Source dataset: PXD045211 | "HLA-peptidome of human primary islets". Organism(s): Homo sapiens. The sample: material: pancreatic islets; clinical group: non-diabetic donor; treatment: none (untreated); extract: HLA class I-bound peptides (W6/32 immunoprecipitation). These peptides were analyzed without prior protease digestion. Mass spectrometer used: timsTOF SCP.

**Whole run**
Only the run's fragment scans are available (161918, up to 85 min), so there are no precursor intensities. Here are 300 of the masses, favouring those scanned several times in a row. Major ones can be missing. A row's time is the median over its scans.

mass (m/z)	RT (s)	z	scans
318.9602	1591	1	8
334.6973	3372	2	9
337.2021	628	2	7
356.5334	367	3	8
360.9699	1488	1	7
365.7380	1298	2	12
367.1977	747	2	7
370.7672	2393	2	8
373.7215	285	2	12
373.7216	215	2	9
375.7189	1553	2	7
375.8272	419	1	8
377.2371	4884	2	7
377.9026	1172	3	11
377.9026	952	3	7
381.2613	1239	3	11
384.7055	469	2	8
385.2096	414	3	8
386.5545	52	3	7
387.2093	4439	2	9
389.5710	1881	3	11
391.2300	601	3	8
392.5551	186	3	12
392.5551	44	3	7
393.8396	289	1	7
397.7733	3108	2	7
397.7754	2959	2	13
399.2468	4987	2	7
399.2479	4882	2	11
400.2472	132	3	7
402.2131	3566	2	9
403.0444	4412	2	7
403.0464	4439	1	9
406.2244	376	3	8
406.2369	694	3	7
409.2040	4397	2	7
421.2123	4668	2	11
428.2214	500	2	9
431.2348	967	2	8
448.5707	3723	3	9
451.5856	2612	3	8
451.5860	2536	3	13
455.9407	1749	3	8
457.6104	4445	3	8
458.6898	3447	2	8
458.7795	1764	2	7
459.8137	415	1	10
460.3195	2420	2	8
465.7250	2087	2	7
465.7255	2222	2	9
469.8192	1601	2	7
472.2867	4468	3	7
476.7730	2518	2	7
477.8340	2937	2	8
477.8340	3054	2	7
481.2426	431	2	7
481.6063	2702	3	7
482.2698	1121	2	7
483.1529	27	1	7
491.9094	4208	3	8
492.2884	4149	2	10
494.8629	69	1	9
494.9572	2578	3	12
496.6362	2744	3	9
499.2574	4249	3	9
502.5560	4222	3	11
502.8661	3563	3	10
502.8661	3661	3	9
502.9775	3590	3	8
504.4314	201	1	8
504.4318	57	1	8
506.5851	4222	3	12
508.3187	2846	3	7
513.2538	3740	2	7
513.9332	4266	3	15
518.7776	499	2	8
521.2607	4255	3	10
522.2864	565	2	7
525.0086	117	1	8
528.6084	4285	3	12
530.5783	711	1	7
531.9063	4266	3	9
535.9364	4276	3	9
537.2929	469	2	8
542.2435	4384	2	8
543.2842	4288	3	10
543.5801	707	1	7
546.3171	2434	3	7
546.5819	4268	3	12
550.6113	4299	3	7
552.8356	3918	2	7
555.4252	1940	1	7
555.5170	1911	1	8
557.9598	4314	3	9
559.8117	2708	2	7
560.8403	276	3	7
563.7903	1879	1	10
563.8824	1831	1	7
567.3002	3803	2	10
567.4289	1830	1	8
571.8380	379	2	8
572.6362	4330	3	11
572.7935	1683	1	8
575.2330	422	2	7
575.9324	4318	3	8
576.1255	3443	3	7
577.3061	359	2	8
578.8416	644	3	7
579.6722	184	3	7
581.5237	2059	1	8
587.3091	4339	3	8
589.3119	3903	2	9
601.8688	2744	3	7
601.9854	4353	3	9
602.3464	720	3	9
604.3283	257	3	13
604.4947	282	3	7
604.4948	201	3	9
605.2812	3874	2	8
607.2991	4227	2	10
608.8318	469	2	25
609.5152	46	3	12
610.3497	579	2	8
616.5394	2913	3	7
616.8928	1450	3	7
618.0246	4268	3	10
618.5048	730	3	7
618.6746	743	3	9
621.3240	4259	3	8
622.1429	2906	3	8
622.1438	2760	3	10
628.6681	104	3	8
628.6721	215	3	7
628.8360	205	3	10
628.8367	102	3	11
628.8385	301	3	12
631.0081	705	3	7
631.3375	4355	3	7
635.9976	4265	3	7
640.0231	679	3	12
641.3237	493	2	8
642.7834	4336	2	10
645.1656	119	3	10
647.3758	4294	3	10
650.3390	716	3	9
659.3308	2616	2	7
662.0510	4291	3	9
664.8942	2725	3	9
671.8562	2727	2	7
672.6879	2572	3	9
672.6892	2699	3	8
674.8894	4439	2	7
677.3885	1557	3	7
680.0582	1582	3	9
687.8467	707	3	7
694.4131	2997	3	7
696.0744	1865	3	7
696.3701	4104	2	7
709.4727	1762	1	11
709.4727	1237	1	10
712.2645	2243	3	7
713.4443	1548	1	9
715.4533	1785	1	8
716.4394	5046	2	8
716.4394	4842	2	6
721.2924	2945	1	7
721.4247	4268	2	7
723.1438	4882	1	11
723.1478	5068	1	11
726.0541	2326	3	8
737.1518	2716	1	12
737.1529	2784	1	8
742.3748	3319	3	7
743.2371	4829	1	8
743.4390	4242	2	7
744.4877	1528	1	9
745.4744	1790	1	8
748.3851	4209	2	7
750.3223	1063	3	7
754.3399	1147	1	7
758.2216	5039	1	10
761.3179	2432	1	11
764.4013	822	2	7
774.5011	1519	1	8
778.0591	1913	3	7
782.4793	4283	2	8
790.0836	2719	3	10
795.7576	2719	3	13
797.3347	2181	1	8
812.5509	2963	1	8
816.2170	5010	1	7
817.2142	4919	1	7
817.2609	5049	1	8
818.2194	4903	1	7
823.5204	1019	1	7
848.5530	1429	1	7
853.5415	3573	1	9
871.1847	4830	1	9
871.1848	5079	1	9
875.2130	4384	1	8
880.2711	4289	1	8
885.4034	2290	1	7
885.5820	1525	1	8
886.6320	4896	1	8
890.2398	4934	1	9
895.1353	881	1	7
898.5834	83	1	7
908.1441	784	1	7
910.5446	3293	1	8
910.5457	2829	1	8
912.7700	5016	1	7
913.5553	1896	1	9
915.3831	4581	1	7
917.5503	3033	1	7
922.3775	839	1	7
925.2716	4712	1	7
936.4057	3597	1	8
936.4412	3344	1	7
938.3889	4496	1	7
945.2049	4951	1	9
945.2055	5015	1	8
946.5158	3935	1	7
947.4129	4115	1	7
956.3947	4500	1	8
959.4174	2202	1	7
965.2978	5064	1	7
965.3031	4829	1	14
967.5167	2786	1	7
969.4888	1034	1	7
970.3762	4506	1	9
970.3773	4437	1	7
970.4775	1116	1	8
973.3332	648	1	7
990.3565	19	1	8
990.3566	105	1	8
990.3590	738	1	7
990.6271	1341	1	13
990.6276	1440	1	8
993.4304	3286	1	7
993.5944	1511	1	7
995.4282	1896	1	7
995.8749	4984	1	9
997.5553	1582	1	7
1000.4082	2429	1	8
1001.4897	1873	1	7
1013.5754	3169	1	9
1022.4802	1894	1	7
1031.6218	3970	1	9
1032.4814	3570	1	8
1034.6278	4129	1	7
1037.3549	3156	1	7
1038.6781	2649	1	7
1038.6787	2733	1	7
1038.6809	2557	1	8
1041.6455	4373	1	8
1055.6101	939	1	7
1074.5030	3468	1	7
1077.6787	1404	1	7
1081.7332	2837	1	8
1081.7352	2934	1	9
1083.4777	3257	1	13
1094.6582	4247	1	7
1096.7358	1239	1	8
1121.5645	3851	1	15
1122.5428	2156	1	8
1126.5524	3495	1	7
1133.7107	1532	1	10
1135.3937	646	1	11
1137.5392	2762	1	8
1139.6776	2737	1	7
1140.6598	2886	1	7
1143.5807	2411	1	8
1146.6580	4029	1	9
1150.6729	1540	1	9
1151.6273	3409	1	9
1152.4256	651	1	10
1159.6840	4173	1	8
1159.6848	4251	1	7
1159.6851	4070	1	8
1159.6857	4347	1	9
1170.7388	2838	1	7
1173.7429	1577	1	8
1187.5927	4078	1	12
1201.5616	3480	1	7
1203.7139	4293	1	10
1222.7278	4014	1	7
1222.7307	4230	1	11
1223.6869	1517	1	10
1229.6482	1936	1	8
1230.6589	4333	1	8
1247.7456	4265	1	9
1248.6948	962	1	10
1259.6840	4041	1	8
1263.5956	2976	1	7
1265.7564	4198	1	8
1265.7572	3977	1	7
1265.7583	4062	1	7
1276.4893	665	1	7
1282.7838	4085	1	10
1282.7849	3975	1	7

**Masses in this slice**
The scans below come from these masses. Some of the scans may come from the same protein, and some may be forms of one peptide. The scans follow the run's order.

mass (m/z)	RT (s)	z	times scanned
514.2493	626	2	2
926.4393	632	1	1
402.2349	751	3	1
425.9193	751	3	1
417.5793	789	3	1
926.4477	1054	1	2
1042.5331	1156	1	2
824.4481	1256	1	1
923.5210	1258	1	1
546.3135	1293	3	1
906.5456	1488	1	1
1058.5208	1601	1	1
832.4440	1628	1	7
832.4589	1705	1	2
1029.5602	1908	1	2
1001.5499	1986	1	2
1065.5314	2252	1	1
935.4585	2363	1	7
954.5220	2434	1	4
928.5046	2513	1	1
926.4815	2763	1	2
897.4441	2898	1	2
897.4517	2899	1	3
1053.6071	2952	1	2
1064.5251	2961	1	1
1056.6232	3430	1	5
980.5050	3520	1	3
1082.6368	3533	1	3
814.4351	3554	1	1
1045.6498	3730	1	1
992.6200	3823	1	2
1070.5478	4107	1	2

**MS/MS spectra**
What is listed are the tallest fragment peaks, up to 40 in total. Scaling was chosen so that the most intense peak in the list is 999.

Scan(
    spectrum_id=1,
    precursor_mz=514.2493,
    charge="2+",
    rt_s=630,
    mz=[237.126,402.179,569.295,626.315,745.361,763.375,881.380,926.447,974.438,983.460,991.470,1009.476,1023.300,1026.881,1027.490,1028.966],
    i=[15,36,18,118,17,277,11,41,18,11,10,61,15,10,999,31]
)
Suggested sequence: TYHGSFSTK (prob. 99%)
Protein: Collagen alpha-3(VI) chain (COL6A3, P12111)
Peak annotations:
- a(2), 237.13
- b(3), 402.18
- y(5), 569.30
- y(6), 626.32
- y(7)-H2O, 745.36
- y(7), 763.38
- b(8), 881.38
- y(8), 926.45
- precursor, 1027.49

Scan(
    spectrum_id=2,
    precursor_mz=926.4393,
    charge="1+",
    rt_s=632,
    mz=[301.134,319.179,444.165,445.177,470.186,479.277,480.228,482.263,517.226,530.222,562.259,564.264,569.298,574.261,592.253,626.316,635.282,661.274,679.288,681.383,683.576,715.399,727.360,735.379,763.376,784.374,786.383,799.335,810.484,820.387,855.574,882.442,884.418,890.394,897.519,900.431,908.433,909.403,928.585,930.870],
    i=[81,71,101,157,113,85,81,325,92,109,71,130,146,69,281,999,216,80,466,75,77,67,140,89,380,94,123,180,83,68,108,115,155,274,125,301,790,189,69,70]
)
Compared with scan 1, the neutral mass is about 101.05 Da lighter. Recurring here: scan 1's y(5), y(6) and y(7). Moved by the same mass: that scan's b(3) to 301.13 (b(2) here).
Suggested sequence: YHGSFSTK (prob. 99%)
Protein: Collagen alpha-3(VI) chain (COL6A3, P12111)
Peak annotations:
- b(2), 301.13
- y(4), 482.26
- a(5), 564.26
- y(5), 569.30
- b(5), 592.25
- y(6), 626.32
- b(6)-H2O, 661.27
- b(6), 679.29
- y(7), 763.38
- precursor-H2O, 908.43
- precursor-NH3, 909.40

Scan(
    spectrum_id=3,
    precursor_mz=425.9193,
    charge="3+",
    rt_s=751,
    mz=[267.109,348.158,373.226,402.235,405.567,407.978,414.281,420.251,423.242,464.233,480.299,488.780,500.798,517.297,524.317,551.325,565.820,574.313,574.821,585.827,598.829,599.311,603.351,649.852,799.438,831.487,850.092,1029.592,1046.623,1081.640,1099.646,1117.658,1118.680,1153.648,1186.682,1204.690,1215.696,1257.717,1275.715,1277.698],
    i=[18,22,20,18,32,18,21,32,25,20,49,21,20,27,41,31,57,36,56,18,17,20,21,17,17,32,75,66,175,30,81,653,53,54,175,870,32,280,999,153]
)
Suggested sequence: ASASKGLEKKEK (prob. 60%)
Protein: Signal peptide peptidase (HM13, Q8TCT9), if the peptide is right
Peak annotations:
- y(10)^3, 373.23
- y(11)^3, 402.24
- y(8)^2, 480.30
- b(10)^2, 500.80
- y(7), 831.49
- y(9)-NH3, 1029.59
- y(9), 1046.62
- y(10)-H2O, 1099.65
- y(10), 1117.66
- y(10) M+1, 1118.68
- y(11)-H2O, 1186.68
- y(11), 1204.69
- precursor, 1275.72

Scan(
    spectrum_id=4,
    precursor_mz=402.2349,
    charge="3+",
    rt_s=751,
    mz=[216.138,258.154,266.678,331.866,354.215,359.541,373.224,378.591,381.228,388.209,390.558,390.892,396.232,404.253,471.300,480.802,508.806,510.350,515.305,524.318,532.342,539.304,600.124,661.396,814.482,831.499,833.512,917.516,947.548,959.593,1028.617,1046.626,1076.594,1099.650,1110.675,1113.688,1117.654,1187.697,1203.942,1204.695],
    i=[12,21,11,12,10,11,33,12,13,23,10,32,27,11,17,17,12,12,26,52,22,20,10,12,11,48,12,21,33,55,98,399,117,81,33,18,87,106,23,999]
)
Suggested sequence: SASKGLEKKEK (prob. 99%)
Protein: Signal peptide peptidase (HM13, Q8TCT9)
Peak annotations:
- y(4)^2, 266.68
- y(10)^3, 373.22
- precursor-H2O^3, 396.23
- y(3), 404.25
- y(8)-H2O^2, 471.30
- y(5), 661.40
- y(7), 831.50
- y(8), 959.59
- y(9)-H2O, 1028.62
- y(9), 1046.63
- y(10)-H2O, 1099.65
- y(10), 1117.65
- precursor, 1204.70

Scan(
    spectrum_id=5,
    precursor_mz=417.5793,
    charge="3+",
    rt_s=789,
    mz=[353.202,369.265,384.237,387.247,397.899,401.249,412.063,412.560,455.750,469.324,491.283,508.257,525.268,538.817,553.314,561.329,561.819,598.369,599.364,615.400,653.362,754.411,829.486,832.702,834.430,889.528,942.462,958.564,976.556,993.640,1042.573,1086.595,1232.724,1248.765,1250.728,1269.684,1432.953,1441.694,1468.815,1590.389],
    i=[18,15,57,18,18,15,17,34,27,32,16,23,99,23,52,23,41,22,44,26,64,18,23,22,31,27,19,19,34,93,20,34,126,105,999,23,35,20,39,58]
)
Suggested sequence: RLNLTKYSQK (prob. 99%)
Protein: Tetratricopeptide repeat protein 8 (TTC8, Q8TAM2)
Peak annotations:
- b(3), 384.24
- y(4), 525.27
- b(5), 598.37
- y(5), 653.36
- y(6), 754.41
- b(7), 889.53
- b(8), 976.56
- precursor, 1250.73

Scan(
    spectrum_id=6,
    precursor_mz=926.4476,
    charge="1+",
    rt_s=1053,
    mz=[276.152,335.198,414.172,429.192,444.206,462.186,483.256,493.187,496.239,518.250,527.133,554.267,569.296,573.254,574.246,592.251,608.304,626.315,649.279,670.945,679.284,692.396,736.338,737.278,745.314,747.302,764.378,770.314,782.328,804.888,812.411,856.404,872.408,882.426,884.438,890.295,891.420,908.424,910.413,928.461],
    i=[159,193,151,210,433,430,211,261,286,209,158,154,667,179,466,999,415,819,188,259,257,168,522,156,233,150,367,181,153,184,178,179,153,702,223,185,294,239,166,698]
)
The same precursor as scan 2, but 7 min later. Recurring here: that scan's b(5), b(6), y(5) and y(6).
Suggested sequence: YHGSFSTK (prob. 98%)
Protein: Collagen alpha-3(VI) chain (COL6A3, P12111)
Peak annotations:
- HGSF internal, 429.19
- y(5), 569.30
- b(5)-H2O, 574.25
- b(5), 592.25
- y(6)-H2O, 608.30
- y(6), 626.32
- b(6), 679.28
- precursor-H2O, 908.42

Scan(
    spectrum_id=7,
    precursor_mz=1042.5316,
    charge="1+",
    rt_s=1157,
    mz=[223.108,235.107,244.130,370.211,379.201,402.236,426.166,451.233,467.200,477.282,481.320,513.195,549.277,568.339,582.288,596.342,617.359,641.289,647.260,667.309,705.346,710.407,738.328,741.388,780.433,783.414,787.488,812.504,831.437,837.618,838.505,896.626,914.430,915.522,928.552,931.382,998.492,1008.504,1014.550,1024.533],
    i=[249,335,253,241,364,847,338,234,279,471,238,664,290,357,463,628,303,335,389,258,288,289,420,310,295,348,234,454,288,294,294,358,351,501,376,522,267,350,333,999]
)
Suggested sequence: FDYSKPSAK (prob. 99%)
Protein: Cleavage stimulation factor subunit 1 (CSTF1, Q05048)
Peak annotations:
- a(2), 235.11
- YSK internal, 379.20
- y(4), 402.24
- b(3), 426.17
- b(4), 513.20
- y(6), 617.36
- b(5), 641.29
- b(6), 738.33
- y(7), 780.43
- precursor-H2O, 1024.53

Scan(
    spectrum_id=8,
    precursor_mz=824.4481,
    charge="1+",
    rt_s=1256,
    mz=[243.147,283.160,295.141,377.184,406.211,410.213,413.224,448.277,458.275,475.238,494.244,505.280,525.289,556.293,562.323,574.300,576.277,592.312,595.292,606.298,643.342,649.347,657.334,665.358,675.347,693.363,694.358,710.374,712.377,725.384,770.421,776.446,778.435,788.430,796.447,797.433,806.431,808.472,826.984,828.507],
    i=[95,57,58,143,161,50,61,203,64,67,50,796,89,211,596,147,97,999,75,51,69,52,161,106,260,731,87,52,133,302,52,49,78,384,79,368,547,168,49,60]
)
Suggested sequence: VYGGKSTI (prob. 99%)
Protein: U4/U6 small nuclear ribonucleoprotein Prp31 (PRPF31, Q8WWY3)
Peak annotations:
- GGK internal, 243.15
- b(4), 377.18
- YGGK internal, 406.21
- y(4), 448.28
- b(5), 505.28
- y(6), 562.32
- b(6)-H2O, 574.30
- b(6), 592.31
- a(7), 665.36
- b(7)-H2O, 675.35
- b(7), 693.36
- b(7) M+1, 694.36
- y(7), 725.38

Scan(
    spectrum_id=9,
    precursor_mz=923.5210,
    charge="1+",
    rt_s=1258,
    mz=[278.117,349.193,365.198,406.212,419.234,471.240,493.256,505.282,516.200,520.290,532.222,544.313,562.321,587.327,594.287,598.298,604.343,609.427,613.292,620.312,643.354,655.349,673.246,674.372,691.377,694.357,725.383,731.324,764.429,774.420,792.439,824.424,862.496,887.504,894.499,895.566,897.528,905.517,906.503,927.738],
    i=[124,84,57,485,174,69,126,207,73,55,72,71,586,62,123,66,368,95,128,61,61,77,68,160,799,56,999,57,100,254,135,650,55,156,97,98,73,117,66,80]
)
Against scan 8, the neutral mass is about 99.07 Da heavier. The peaks in common include that scan's y(6) and y(7). Shifted by that mass: that scan's b(5) to 604.34 (b(6) here), b(6) to 691.38 (b(7) here), b(7) to 792.44 (b(8) here).
Suggested sequence: VVYGGKSTI (prob. 99%)
Protein: U4/U6 small nuclear ribonucleoprotein Prp31 (PRPF31, Q8WWY3)
Peak annotations:
- YGG internal, 278.12
- YGGK internal, 406.21
- b(4), 419.23
- y(5), 505.28
- y(6)-H2O, 544.31
- y(6), 562.32
- b(6)-NH3, 587.33
- b(6), 604.34
- b(7)-NH3, 674.37
- b(7), 691.38
- y(7), 725.38
- a(8), 764.43
- b(8)-H2O, 774.42
- b(8), 792.44
- y(8), 824.42
- precursor-H2O, 905.52
- precursor-NH3, 906.50

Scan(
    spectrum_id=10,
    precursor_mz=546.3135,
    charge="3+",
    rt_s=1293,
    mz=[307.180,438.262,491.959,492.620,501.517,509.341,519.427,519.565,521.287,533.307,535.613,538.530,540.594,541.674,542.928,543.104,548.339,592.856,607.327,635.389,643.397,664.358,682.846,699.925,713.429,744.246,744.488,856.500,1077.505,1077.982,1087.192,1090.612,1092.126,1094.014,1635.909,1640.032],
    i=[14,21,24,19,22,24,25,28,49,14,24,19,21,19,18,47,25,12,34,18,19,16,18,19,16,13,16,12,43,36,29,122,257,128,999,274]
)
Suggested sequence: unassigned

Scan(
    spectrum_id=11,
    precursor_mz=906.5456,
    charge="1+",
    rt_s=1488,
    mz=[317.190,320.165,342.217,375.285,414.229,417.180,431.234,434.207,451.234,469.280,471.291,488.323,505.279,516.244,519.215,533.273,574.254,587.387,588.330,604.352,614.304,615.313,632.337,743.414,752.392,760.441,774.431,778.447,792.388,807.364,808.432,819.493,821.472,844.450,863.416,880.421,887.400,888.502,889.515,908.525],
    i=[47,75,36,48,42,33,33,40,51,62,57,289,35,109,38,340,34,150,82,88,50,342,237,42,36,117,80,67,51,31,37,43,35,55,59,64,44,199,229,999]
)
Suggested sequence: YGVVNVKK (prob. 99%)
Protein: F-box only protein 21 (FBXO21, O94952)
Peak annotations:
- b(3), 320.17
- NVK internal, 342.22
- y(4)-NH3, 471.29
- y(4), 488.32
- a(5), 505.28
- b(5)-NH3, 516.24
- b(5), 533.27
- y(5), 587.39
- a(6), 604.35
- b(6)-NH3, 615.31
- b(6), 632.34
- b(7)-NH3, 743.41
- b(7), 760.44
- precursor-NH3, 889.52

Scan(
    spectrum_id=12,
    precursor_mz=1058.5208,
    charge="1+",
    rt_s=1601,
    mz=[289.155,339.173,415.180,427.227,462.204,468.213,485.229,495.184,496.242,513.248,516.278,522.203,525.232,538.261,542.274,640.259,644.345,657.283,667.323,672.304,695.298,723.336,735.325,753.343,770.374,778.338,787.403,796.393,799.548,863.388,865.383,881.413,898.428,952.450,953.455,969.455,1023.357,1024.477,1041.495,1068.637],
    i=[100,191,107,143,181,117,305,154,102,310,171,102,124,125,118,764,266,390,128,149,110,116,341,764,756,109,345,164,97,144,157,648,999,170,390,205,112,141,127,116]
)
Suggested sequence: GEVEQNLQAA (prob. 99%)
Protein: Periplakin (PPL, O60437)
Peak annotations:
- y(3), 289.16
- b(4), 415.18
- NLQA internal, 427.23
- EQNL internal, 485.23
- y(5), 516.28
- b(5)-H2O, 525.23
- b(6)-NH3, 640.26
- y(6), 644.35
- b(6), 657.28
- b(7)-NH3, 753.34
- b(7), 770.37
- b(8)-NH3, 881.41
- b(8), 898.43
- b(9)-NH3, 952.45
- b(9), 969.46
- precursor-NH3, 1041.50

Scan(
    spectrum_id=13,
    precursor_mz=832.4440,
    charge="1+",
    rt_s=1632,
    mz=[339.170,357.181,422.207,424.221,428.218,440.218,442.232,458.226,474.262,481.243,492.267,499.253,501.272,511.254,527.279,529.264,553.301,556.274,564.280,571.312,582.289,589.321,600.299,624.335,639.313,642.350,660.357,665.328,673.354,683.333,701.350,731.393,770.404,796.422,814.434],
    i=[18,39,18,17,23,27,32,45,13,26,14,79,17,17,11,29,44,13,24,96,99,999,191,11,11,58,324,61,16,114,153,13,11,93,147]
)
Suggested sequence: TAAPTGTTI (prob. 99%)
Protein: Nuclear pore complex protein Nup98-Nup96 (NUP98, P52948)
Peak annotations:
- PTGT internal, 357.18
- b(5)-H2O, 424.22
- b(5), 442.23
- PTGTT internal, 458.23
- y(5)-H2O, 474.26
- b(6)-H2O, 481.24
- y(5), 492.27
- b(6), 499.25
- y(6)-H2O, 571.31
- b(7)-H2O, 582.29
- y(6), 589.32
- b(7), 600.30
- y(7)-H2O, 642.35
- y(7), 660.36
- a(8), 673.35
- b(8)-H2O, 683.33
- b(8), 701.35
- y(8), 731.39
- precursor-H2O, 814.43

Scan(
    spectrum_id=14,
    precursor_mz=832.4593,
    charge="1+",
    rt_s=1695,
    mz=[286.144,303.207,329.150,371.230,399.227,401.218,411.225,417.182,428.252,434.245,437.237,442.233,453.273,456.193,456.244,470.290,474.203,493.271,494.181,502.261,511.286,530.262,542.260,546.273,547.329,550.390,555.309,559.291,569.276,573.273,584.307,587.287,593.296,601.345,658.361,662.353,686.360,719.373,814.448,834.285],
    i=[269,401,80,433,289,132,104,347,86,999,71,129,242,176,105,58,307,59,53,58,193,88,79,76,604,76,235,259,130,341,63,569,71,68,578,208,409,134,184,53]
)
Suggested sequence: LGDIMGVK (prob. 99%)
Protein: Pre-mRNA-splicing factor ATP-dependent RNA helicase PRP16 (DHX38, Q92620)
Peak annotations:
- b(3), 286.14
- y(3), 303.21
- a(4), 371.23
- b(4), 399.23
- IMGV internal, 401.22
- GDIM internal, 417.18
- y(4), 434.25
- b(5), 530.26
- y(5), 547.33
- a(6), 559.29
- b(6)-H2O, 569.28
- b(6), 587.29
- a(7), 658.36
- y(6), 662.35
- b(7), 686.36
- y(7), 719.37
- precursor-H2O, 814.45

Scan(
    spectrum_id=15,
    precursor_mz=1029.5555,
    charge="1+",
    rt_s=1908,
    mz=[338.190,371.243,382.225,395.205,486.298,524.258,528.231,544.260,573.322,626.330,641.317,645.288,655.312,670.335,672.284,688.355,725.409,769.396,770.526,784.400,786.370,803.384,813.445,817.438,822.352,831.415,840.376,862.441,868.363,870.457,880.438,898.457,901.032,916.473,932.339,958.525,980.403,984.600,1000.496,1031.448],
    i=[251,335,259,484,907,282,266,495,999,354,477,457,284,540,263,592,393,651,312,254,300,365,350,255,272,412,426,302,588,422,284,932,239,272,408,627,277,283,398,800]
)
Suggested sequence: ILDDSPKEI (prob. 99%)
Protein: F-box only protein 8 (FBXO8, Q9NRD0)
Peak annotations:
- y(4), 486.30
- b(5), 544.26
- y(5), 573.32
- b(6), 641.32
- y(6)-H2O, 670.34
- y(6), 688.36
- b(7), 769.40
- y(7)-NH3, 786.37
- y(7), 803.38
- a(8), 870.46
- b(8)-H2O, 880.44
- b(8), 898.46
- y(8), 916.47

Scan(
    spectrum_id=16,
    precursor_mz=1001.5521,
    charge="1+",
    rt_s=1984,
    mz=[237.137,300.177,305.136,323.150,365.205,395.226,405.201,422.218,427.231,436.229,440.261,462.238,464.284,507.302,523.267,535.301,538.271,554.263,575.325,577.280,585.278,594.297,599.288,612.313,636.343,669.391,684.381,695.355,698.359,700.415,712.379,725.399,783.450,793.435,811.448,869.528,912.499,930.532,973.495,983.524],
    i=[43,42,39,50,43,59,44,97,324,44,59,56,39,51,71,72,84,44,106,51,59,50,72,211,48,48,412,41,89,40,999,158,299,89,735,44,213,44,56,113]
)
Suggested sequence: YLIGQHVTA (prob. 99%)
Protein: F-box only protein 21 (FBXO21, O94952)
Peak annotations:
- HV internal, 237.14
- GQH internal, 323.15
- GQHV internal, 422.22
- y(4), 427.23
- IGQH internal, 436.23
- y(5)-NH3, 538.27
- b(5), 575.33
- y(6)-H2O, 594.30
- y(6), 612.31
- a(6), 684.38
- b(6)-NH3, 695.36
- b(6), 712.38
- y(7), 725.40
- a(7), 783.45
- b(7)-H2O, 793.44
- b(7), 811.45
- b(8), 912.50
- precursor-H2O, 983.52

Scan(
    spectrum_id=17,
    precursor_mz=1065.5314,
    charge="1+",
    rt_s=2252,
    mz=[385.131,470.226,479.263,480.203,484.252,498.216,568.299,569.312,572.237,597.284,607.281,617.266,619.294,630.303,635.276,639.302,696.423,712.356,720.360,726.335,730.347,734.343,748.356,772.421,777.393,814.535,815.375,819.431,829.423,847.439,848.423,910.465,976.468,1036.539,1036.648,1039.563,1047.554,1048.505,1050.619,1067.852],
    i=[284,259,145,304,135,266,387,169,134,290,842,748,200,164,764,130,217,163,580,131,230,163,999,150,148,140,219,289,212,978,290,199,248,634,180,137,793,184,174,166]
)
Suggested sequence: HLCGSHLVEA (prob. 99%)
Protein: Insulin (INS, P01308) (or a close relative)
Peak annotations:
- CGSH internal, 385.13
- a(5), 470.23
- HLVE internal, 479.26
- b(5)-H2O, 480.20
- b(5), 498.22
- y(5), 568.30
- y(5) M+1, 569.31
- a(6), 607.28
- b(6)-H2O, 617.27
- b(6), 635.28
- y(7), 712.36
- a(7), 720.36
- b(7)-H2O, 730.35
- b(7), 748.36
- y(8), 815.38
- a(8), 819.43
- b(8)-H2O, 829.42
- b(8), 847.44
- y(9)-H2O, 910.47
- b(9), 976.47
- precursor-NH3, 1048.51

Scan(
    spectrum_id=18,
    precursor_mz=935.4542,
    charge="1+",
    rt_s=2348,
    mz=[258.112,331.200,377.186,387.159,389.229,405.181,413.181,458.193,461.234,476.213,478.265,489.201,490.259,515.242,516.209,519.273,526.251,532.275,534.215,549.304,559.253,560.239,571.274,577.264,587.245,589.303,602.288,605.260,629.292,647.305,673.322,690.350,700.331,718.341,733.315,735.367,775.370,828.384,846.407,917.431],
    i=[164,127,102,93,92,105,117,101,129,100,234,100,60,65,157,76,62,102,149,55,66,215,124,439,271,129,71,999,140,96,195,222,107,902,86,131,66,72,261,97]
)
Suggested sequence: AEGEAFIQA (prob. 99%)
Protein: Periplakin (PPL, O60437)
Peak annotations:
- b(3), 258.11
- y(3), 331.20
- b(4), 387.16
- GEAF internal, 405.18
- b(5), 458.19
- y(4)-NH3, 461.23
- y(4), 478.27
- y(5)-NH3, 532.28
- y(5), 549.30
- a(6), 577.26
- b(6)-H2O, 587.25
- b(6), 605.26
- a(7), 690.35
- b(7)-H2O, 700.33
- b(7), 718.34
- y(7), 735.37
- b(8)-H2O, 828.38
- b(8), 846.41
- precursor-H2O, 917.43

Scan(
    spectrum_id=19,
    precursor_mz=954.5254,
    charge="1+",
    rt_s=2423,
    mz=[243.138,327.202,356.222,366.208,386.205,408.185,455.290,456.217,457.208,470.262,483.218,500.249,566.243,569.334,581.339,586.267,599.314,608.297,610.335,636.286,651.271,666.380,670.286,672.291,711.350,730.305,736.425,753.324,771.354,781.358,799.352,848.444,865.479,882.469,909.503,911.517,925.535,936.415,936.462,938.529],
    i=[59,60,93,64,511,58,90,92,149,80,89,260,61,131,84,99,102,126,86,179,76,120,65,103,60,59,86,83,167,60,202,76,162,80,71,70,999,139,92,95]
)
Suggested sequence: LEIVNPQAA (prob. 99%)
Protein: U4/U6 small nuclear ribonucleoprotein Prp31 (PRPF31, Q8WWY3)
Peak annotations:
- b(2), 243.14
- IVN internal, 327.20
- b(3), 356.22
- y(4), 386.21
- b(4), 455.29
- y(5)-NH3, 483.22
- y(5), 500.25
- b(5), 569.33
- y(6), 599.31
- b(6), 666.38
- b(8)-NH3, 848.44
- b(8), 865.48

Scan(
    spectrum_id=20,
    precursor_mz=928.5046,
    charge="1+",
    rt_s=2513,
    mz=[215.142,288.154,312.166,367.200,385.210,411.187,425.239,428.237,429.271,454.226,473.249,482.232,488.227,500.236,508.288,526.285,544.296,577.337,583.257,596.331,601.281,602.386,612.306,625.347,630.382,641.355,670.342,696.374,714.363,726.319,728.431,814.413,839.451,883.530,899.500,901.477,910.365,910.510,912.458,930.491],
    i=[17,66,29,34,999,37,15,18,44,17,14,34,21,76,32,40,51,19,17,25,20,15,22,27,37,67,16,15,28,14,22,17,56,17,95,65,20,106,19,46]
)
Suggested sequence: TLLTDPPTA (prob. 99%)
Protein: Vacuolar protein sorting-associated protein 11 homolog (VPS11, Q9H270)
Peak annotations:
- b(2), 215.14
- y(3), 288.15
- y(4)-H2O, 367.20
- y(4), 385.21
- TDPP internal, 411.19
- b(4), 429.27
- y(5)-H2O, 482.23
- y(5), 500.24
- b(5)-H2O, 526.29
- b(5), 544.30
- y(6), 601.28
- b(6), 641.36
- y(7)-H2O, 696.37
- y(7), 714.36
- b(8), 839.45
- precursor-H2O, 910.51

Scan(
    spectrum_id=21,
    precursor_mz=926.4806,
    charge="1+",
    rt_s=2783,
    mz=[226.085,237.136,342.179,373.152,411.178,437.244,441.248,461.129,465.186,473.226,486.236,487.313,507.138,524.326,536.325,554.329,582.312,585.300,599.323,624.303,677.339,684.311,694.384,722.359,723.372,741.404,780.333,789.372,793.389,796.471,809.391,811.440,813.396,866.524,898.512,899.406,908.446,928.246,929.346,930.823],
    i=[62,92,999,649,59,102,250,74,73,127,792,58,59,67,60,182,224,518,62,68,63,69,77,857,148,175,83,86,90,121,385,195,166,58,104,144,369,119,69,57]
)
Suggested sequence: DAWLVHSV (prob. 99%)
Protein: Nuclear factor erythroid 2-related factor 3 (NFE2L3, Q9Y4A8)
Peak annotations:
- VH internal, 237.14
- y(3), 342.18
- b(3), 373.15
- LVHS internal, 437.24
- y(4), 441.25
- b(4), 486.24
- y(5)-H2O, 536.33
- y(5), 554.33
- b(5), 585.30
- b(6), 722.36
- b(6) M+1, 723.37
- b(7), 809.39
- y(7), 811.44
- precursor-H2O, 908.45

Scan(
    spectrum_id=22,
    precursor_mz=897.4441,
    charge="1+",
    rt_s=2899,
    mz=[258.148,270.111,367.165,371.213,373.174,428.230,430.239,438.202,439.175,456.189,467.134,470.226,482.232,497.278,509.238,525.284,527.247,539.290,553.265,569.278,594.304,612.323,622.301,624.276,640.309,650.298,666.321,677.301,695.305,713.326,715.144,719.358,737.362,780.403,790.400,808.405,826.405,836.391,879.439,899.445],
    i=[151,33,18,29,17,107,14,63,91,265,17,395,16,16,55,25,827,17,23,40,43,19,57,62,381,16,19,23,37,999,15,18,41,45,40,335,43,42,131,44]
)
Suggested sequence: ALWGPDPAA (prob. 99%)
Protein: Insulin (INS, P01308) (or a close relative)
Peak annotations:
- y(3), 258.15
- GPD internal, 270.11
- GPDP internal, 367.17
- b(3), 371.21
- y(4), 373.17
- b(4), 428.23
- WGPD internal, 456.19
- y(5), 470.23
- y(6)-H2O, 509.24
- b(5), 525.28
- y(6), 527.25
- a(6), 612.32
- b(6)-H2O, 622.30
- b(6), 640.31
- y(7), 713.33
- b(7)-H2O, 719.36
- b(7), 737.36
- a(8), 780.40
- b(8)-H2O, 790.40
- b(8), 808.41
- y(8), 826.41
- precursor-H2O, 879.44

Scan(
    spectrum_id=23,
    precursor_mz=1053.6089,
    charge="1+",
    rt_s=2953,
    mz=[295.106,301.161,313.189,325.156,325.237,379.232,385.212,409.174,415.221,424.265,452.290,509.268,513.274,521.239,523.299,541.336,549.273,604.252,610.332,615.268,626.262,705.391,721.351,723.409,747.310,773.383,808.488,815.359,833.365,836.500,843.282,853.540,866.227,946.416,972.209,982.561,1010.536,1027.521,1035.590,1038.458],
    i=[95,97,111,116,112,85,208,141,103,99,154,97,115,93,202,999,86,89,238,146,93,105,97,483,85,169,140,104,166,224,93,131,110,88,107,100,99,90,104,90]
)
Suggested sequence: AEIAQPLLQA (prob. 99%)
Protein: Ectonucleotide pyrophosphatase/phosphodiesterase family member 5 (ENPP5, Q9UJA9)
Peak annotations:
- y(3)-H2O, 313.19
- b(4), 385.21
- QPLL internal, 452.29
- b(5), 513.27
- y(5), 541.34
- b(6), 610.33
- b(7)-H2O, 705.39
- b(7), 723.41
- b(8), 836.50
- y(8), 853.54
- y(9), 982.56
- precursor-H2O, 1035.59

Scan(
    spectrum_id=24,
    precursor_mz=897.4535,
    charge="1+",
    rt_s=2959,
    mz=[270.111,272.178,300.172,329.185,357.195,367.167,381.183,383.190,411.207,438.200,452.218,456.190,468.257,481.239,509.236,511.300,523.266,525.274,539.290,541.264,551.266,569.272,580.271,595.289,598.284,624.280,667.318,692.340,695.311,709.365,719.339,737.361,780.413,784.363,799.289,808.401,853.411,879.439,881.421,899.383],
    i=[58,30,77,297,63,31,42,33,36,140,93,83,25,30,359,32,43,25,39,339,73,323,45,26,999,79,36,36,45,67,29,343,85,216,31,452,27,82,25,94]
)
Suggested sequence: LWGPDPAAA (prob. 99%)
Protein: Insulin (INS, P01308) (or a close relative)
Peak annotations:
- GPD internal, 270.11
- a(2), 272.18
- b(2), 300.17
- y(4), 329.19
- b(3), 357.20
- GPDP internal, 367.17
- PDPA internal, 381.18
- PDPAA internal, 452.22
- WGPD internal, 456.19
- y(6), 541.26
- b(5)-H2O, 551.27
- b(5), 569.27
- y(7)-H2O, 580.27
- y(7), 598.28
- a(7), 709.37
- b(7), 737.36
- a(8), 780.41
- y(8), 784.36
- b(8), 808.40
- precursor-H2O, 879.44

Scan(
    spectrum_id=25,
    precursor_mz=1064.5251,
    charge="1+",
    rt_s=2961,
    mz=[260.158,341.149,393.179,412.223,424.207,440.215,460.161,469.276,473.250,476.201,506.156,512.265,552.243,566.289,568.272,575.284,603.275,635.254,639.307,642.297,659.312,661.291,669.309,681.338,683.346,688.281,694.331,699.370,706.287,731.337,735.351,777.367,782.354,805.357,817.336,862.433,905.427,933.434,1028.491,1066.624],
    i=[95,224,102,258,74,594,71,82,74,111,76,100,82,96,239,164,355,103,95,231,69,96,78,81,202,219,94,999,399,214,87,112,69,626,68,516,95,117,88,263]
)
Suggested sequence: AMYPDQVQL (prob. 99%)
Protein: F-box only protein 21 (FBXO21, O94952)
Peak annotations:
- y(2), 260.16
- PDQ internal, 341.15
- PDQV internal, 440.22
- y(4)-H2O, 469.28
- PDQVQ internal, 568.27
- b(6)-H2O, 688.28
- y(6), 699.37
- b(6), 706.29
- a(7), 777.37
- b(7), 805.36
- y(7), 862.43

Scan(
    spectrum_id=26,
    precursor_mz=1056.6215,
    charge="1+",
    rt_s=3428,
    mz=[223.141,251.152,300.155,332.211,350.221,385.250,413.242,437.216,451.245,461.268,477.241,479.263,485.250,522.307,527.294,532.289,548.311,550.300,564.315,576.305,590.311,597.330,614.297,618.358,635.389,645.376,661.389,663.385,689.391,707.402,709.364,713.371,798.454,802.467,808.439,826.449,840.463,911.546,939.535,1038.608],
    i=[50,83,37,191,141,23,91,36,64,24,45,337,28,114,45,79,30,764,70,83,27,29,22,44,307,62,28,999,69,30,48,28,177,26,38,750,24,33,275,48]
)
Suggested sequence: HLVEALYLV (prob. 99%)
Protein: Insulin (INS, P01308) (or a close relative)
Peak annotations:
- b(2), 251.15
- VEA internal, 300.16
- b(3), 350.22
- LVEA internal, 413.24
- EALY internal, 477.24
- b(4), 479.26
- a(5), 522.31
- b(5)-H2O, 532.29
- b(5), 550.30
- a(6), 635.39
- b(6)-H2O, 645.38
- b(6), 663.39
- y(6)-H2O, 689.39
- y(6), 707.40
- a(7), 798.45
- b(7)-H2O, 808.44
- b(7), 826.45
- a(8), 911.55
- b(8), 939.54
- precursor-H2O, 1038.61

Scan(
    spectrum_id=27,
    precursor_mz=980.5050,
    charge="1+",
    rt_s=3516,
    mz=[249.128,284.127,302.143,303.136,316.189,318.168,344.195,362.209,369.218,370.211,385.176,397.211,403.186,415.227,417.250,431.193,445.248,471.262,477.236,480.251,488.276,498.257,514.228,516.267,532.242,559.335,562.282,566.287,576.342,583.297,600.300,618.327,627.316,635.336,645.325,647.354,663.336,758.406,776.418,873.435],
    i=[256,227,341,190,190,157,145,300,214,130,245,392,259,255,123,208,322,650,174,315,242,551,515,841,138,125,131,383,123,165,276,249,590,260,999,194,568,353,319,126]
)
Suggested sequence: AETLTFLDA (prob. 99%)
Protein: Polypeptide N-acetylgalactosaminyltransferase 3 (GALNT3, Q14435)
Peak annotations:
- TF internal, 249.13
- b(3), 302.14
- TLT internal, 316.19
- y(3), 318.17
- LTF-H2O internal, 344.20
- LTF internal, 362.21
- b(4)-H2O, 397.21
- b(4), 415.23
- TFLD internal, 477.24
- a(5), 488.28
- b(5)-H2O, 498.26
- b(5), 516.27
- y(5), 566.29
- a(6), 635.34
- b(6)-H2O, 645.33
- b(6), 663.34
- b(7)-H2O, 758.41
- b(7), 776.42
- b(8)-H2O, 873.44

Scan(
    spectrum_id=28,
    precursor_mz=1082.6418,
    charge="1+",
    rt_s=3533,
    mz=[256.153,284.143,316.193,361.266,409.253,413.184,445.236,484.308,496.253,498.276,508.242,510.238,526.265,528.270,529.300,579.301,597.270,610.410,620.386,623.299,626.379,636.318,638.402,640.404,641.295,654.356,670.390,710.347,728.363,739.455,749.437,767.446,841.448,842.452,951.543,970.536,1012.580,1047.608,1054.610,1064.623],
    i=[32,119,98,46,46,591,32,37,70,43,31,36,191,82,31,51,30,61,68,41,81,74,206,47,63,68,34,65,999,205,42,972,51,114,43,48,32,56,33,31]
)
Suggested sequence: KLLPWEPSL (prob. 99%)
Protein: Glutathione hydrolase 6 (GGT6, Q6P531)
Peak annotations:
- PW internal, 284.14
- y(3), 316.19
- PWE internal, 413.18
- y(4), 445.24
- PWEP internal, 510.24
- LPWE internal, 526.27
- PWEPS internal, 597.27
- a(5), 610.41
- b(5)-H2O, 620.39
- b(5), 638.40
- y(6)-H2O, 710.35
- y(6), 728.36
- a(6), 739.46
- b(6)-H2O, 749.44
- b(6), 767.45
- y(7), 841.45
- b(8), 951.54
- precursor-H2O, 1064.62

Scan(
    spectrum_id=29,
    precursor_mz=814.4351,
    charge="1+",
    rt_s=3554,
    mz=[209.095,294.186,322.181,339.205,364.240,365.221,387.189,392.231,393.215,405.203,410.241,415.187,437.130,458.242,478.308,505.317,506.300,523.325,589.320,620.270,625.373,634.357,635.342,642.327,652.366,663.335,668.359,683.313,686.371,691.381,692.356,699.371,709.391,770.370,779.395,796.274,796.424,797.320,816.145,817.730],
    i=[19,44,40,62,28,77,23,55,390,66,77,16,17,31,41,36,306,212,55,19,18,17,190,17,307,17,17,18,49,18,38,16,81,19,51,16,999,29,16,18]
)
Suggested sequence: QPLALEGS (prob. 99%)
Protein: Insulin (INS, P01308)
Peak annotations:
- b(3), 339.21
- y(4)-H2O, 387.19
- b(4)-H2O, 392.23
- b(4)-NH3, 393.22
- y(4), 405.20
- b(4), 410.24
- b(5)-H2O, 505.32
- b(5)-NH3, 506.30
- b(5), 523.33
- y(6), 589.32
- b(6)-H2O, 634.36
- b(6)-NH3, 635.34
- b(6), 652.37
- y(7)-H2O, 668.36
- y(7), 686.37
- b(7)-H2O, 691.38
- b(7)-NH3, 692.36
- b(7), 709.39
- precursor-H2O, 796.42

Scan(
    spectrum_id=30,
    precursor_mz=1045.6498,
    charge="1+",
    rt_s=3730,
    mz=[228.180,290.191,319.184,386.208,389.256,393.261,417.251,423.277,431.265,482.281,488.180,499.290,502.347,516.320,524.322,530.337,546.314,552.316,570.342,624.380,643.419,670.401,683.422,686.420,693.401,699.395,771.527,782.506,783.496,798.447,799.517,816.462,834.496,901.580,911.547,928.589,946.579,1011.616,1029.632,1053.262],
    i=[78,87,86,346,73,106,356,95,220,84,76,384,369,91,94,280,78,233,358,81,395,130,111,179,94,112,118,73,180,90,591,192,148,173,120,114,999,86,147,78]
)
Suggested sequence: VLFGLLREV (prob. 99%)
Protein: Pre-mRNA-splicing factor ATP-dependent RNA helicase PRP16 (DHX38, Q92620)
Peak annotations:
- a(4), 389.26
- b(4), 417.25
- LFGL internal, 431.27
- y(4)-NH3, 499.29
- a(5), 502.35
- y(4), 516.32
- b(5), 530.34
- b(6), 643.42
- y(6), 686.42
- a(7), 771.53
- b(7)-NH3, 782.51
- b(7), 799.52
- y(7)-NH3, 816.46
- b(8)-NH3, 911.55
- y(8), 946.58

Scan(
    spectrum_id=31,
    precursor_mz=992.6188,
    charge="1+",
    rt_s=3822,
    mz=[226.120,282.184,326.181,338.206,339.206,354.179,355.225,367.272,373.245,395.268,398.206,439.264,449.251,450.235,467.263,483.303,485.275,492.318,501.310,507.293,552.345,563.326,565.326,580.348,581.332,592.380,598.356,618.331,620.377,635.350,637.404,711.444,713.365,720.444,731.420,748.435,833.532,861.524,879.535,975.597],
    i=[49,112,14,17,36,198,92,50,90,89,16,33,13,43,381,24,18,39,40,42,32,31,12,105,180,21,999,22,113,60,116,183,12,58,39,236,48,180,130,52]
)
Suggested sequence: LPALPQQLI (prob. 99%)
Protein: Collagen alpha-3(VI) chain (COL6A3, P12111)
Peak annotations:
- PQ internal, 226.12
- b(3), 282.18
- LPQ internal, 339.21
- PQQ internal, 354.18
- a(4), 367.27
- y(3), 373.25
- b(4), 395.27
- LPQQ internal, 467.26
- b(5), 492.32
- y(4), 501.31
- PALPQ internal, 507.29
- y(5)-NH3, 581.33
- a(6), 592.38
- y(5), 598.36
- b(6), 620.38
- PALPQQ internal, 635.35
- y(6), 711.44
- a(7), 720.44
- b(7)-NH3, 731.42
- b(7), 748.44
- a(8), 833.53
- b(8), 861.52
- y(8), 879.54
- precursor-NH3, 975.60

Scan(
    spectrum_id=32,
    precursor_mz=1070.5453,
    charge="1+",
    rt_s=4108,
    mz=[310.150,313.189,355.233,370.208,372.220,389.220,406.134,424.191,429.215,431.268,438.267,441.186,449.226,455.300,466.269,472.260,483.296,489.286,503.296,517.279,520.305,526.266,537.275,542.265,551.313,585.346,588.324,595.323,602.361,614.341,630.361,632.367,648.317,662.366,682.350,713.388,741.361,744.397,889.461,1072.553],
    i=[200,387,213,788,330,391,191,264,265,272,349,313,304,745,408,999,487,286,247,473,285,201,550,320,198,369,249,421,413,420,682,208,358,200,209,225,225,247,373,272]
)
Suggested sequence: GLAQIFMQY (prob. 99%)
Protein: Vacuolar protein sorting-associated protein 11 homolog (VPS11, Q9H270)
Peak annotations:
- y(2), 310.15
- LAQ internal, 313.19
- b(4), 370.21
- QIF internal, 389.22
- y(3), 441.19
- a(5), 455.30
- b(5)-NH3, 466.27
- b(5), 483.30
- a(6), 602.36
- b(6), 630.36
- b(7)-NH3, 744.40
- b(8), 889.46

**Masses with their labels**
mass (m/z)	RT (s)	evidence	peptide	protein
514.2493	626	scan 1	TYHGSFSTK	COL6A3
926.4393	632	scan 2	YHGSFSTK	COL6A3
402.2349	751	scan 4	SASKGLEKKEK	HM13
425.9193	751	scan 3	ASASKGLEKKEK (uncertain)	HM13, if the peptide is right
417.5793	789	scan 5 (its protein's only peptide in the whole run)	RLNLTKYSQK	TTC8 (rests on one peptide)
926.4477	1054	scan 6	YHGSFSTK	COL6A3
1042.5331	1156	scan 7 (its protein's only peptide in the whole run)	FDYSKPSAK	CSTF1 (rests on one peptide)
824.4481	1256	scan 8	VYGGKSTI	PRPF31
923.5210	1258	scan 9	VVYGGKSTI	PRPF31
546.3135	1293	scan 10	unassigned	-
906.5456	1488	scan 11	YGVVNVKK	FBXO21
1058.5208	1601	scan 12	GEVEQNLQAA	PPL
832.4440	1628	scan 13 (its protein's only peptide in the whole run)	TAAPTGTTI	NUP98 (rests on one peptide)
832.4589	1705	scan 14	LGDIMGVK	DHX38
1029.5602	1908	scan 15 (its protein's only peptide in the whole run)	ILDDSPKEI	FBXO8 (rests on one peptide)
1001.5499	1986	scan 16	YLIGQHVTA	FBXO21
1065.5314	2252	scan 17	HLCGSHLVEA	INS (or a close relative)
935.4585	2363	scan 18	AEGEAFIQA	PPL
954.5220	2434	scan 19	LEIVNPQAA	PRPF31
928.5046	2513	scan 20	TLLTDPPTA	VPS11
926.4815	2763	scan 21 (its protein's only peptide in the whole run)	DAWLVHSV	NFE2L3 (rests on one peptide)
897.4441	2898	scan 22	ALWGPDPAA	INS (or a close relative)
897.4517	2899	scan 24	LWGPDPAAA	INS (or a close relative)
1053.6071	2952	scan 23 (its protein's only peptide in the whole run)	AEIAQPLLQA	ENPP5 (rests on one peptide)
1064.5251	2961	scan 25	AMYPDQVQL	FBXO21
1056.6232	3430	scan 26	HLVEALYLV	INS (or a close relative)
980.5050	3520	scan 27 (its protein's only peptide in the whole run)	AETLTFLDA	GALNT3 (rests on one peptide)
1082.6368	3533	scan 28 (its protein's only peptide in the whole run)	KLLPWEPSL	GGT6 (rests on one peptide)
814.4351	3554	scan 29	QPLALEGS	INS
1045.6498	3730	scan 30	VLFGLLREV	DHX38
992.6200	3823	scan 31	LPALPQQLI	COL6A3
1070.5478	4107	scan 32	GLAQIFMQY	VPS11

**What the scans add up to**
- Scans 1, 2, 6 and 31: 3 peptides of Collagen alpha-3(VI) chain (COL6A3, P12111). These scans cover residues 805-813 and 3069-3077 of its 3177 residues.
- Scans 8, 9 and 19: 3 peptides of U4/U6 small nuclear ribonucleoprotein Prp31 (PRPF31, Q8WWY3). These scans cover residues 433-441 and 460-468 of its 499 residues.
- Scans 11, 16 and 25: 3 peptides of F-box only protein 21 (FBXO21, O94952). These scans cover residues 365-373, 376-383 and 417-425 of its 628 residues.
- Scans 12 and 18: 2 peptides of Periplakin (PPL, O60437). These scans cover residues 568-576 and 670-679 of its 1756 residues.
- Scans 14 and 30: 2 peptides of Pre-mRNA-splicing factor ATP-dependent RNA helicase PRP16 (DHX38, Q92620). These scans cover residues 475-482 and 663-671 of its 1227 residues.
- Scans 17, 22, 24, 26 and 29: 5 peptides of Insulin (INS, P01308). These scans cover residues 15-24, 29-42 and 78-85 of its 110 residues. 4 of the peptides could also come from a close relative.
- Scans 20 and 32: 2 peptides of Vacuolar protein sorting-associated protein 11 homolog (VPS11, Q9H270). These scans cover residues 386-394 and 911-919 of its 941 residues.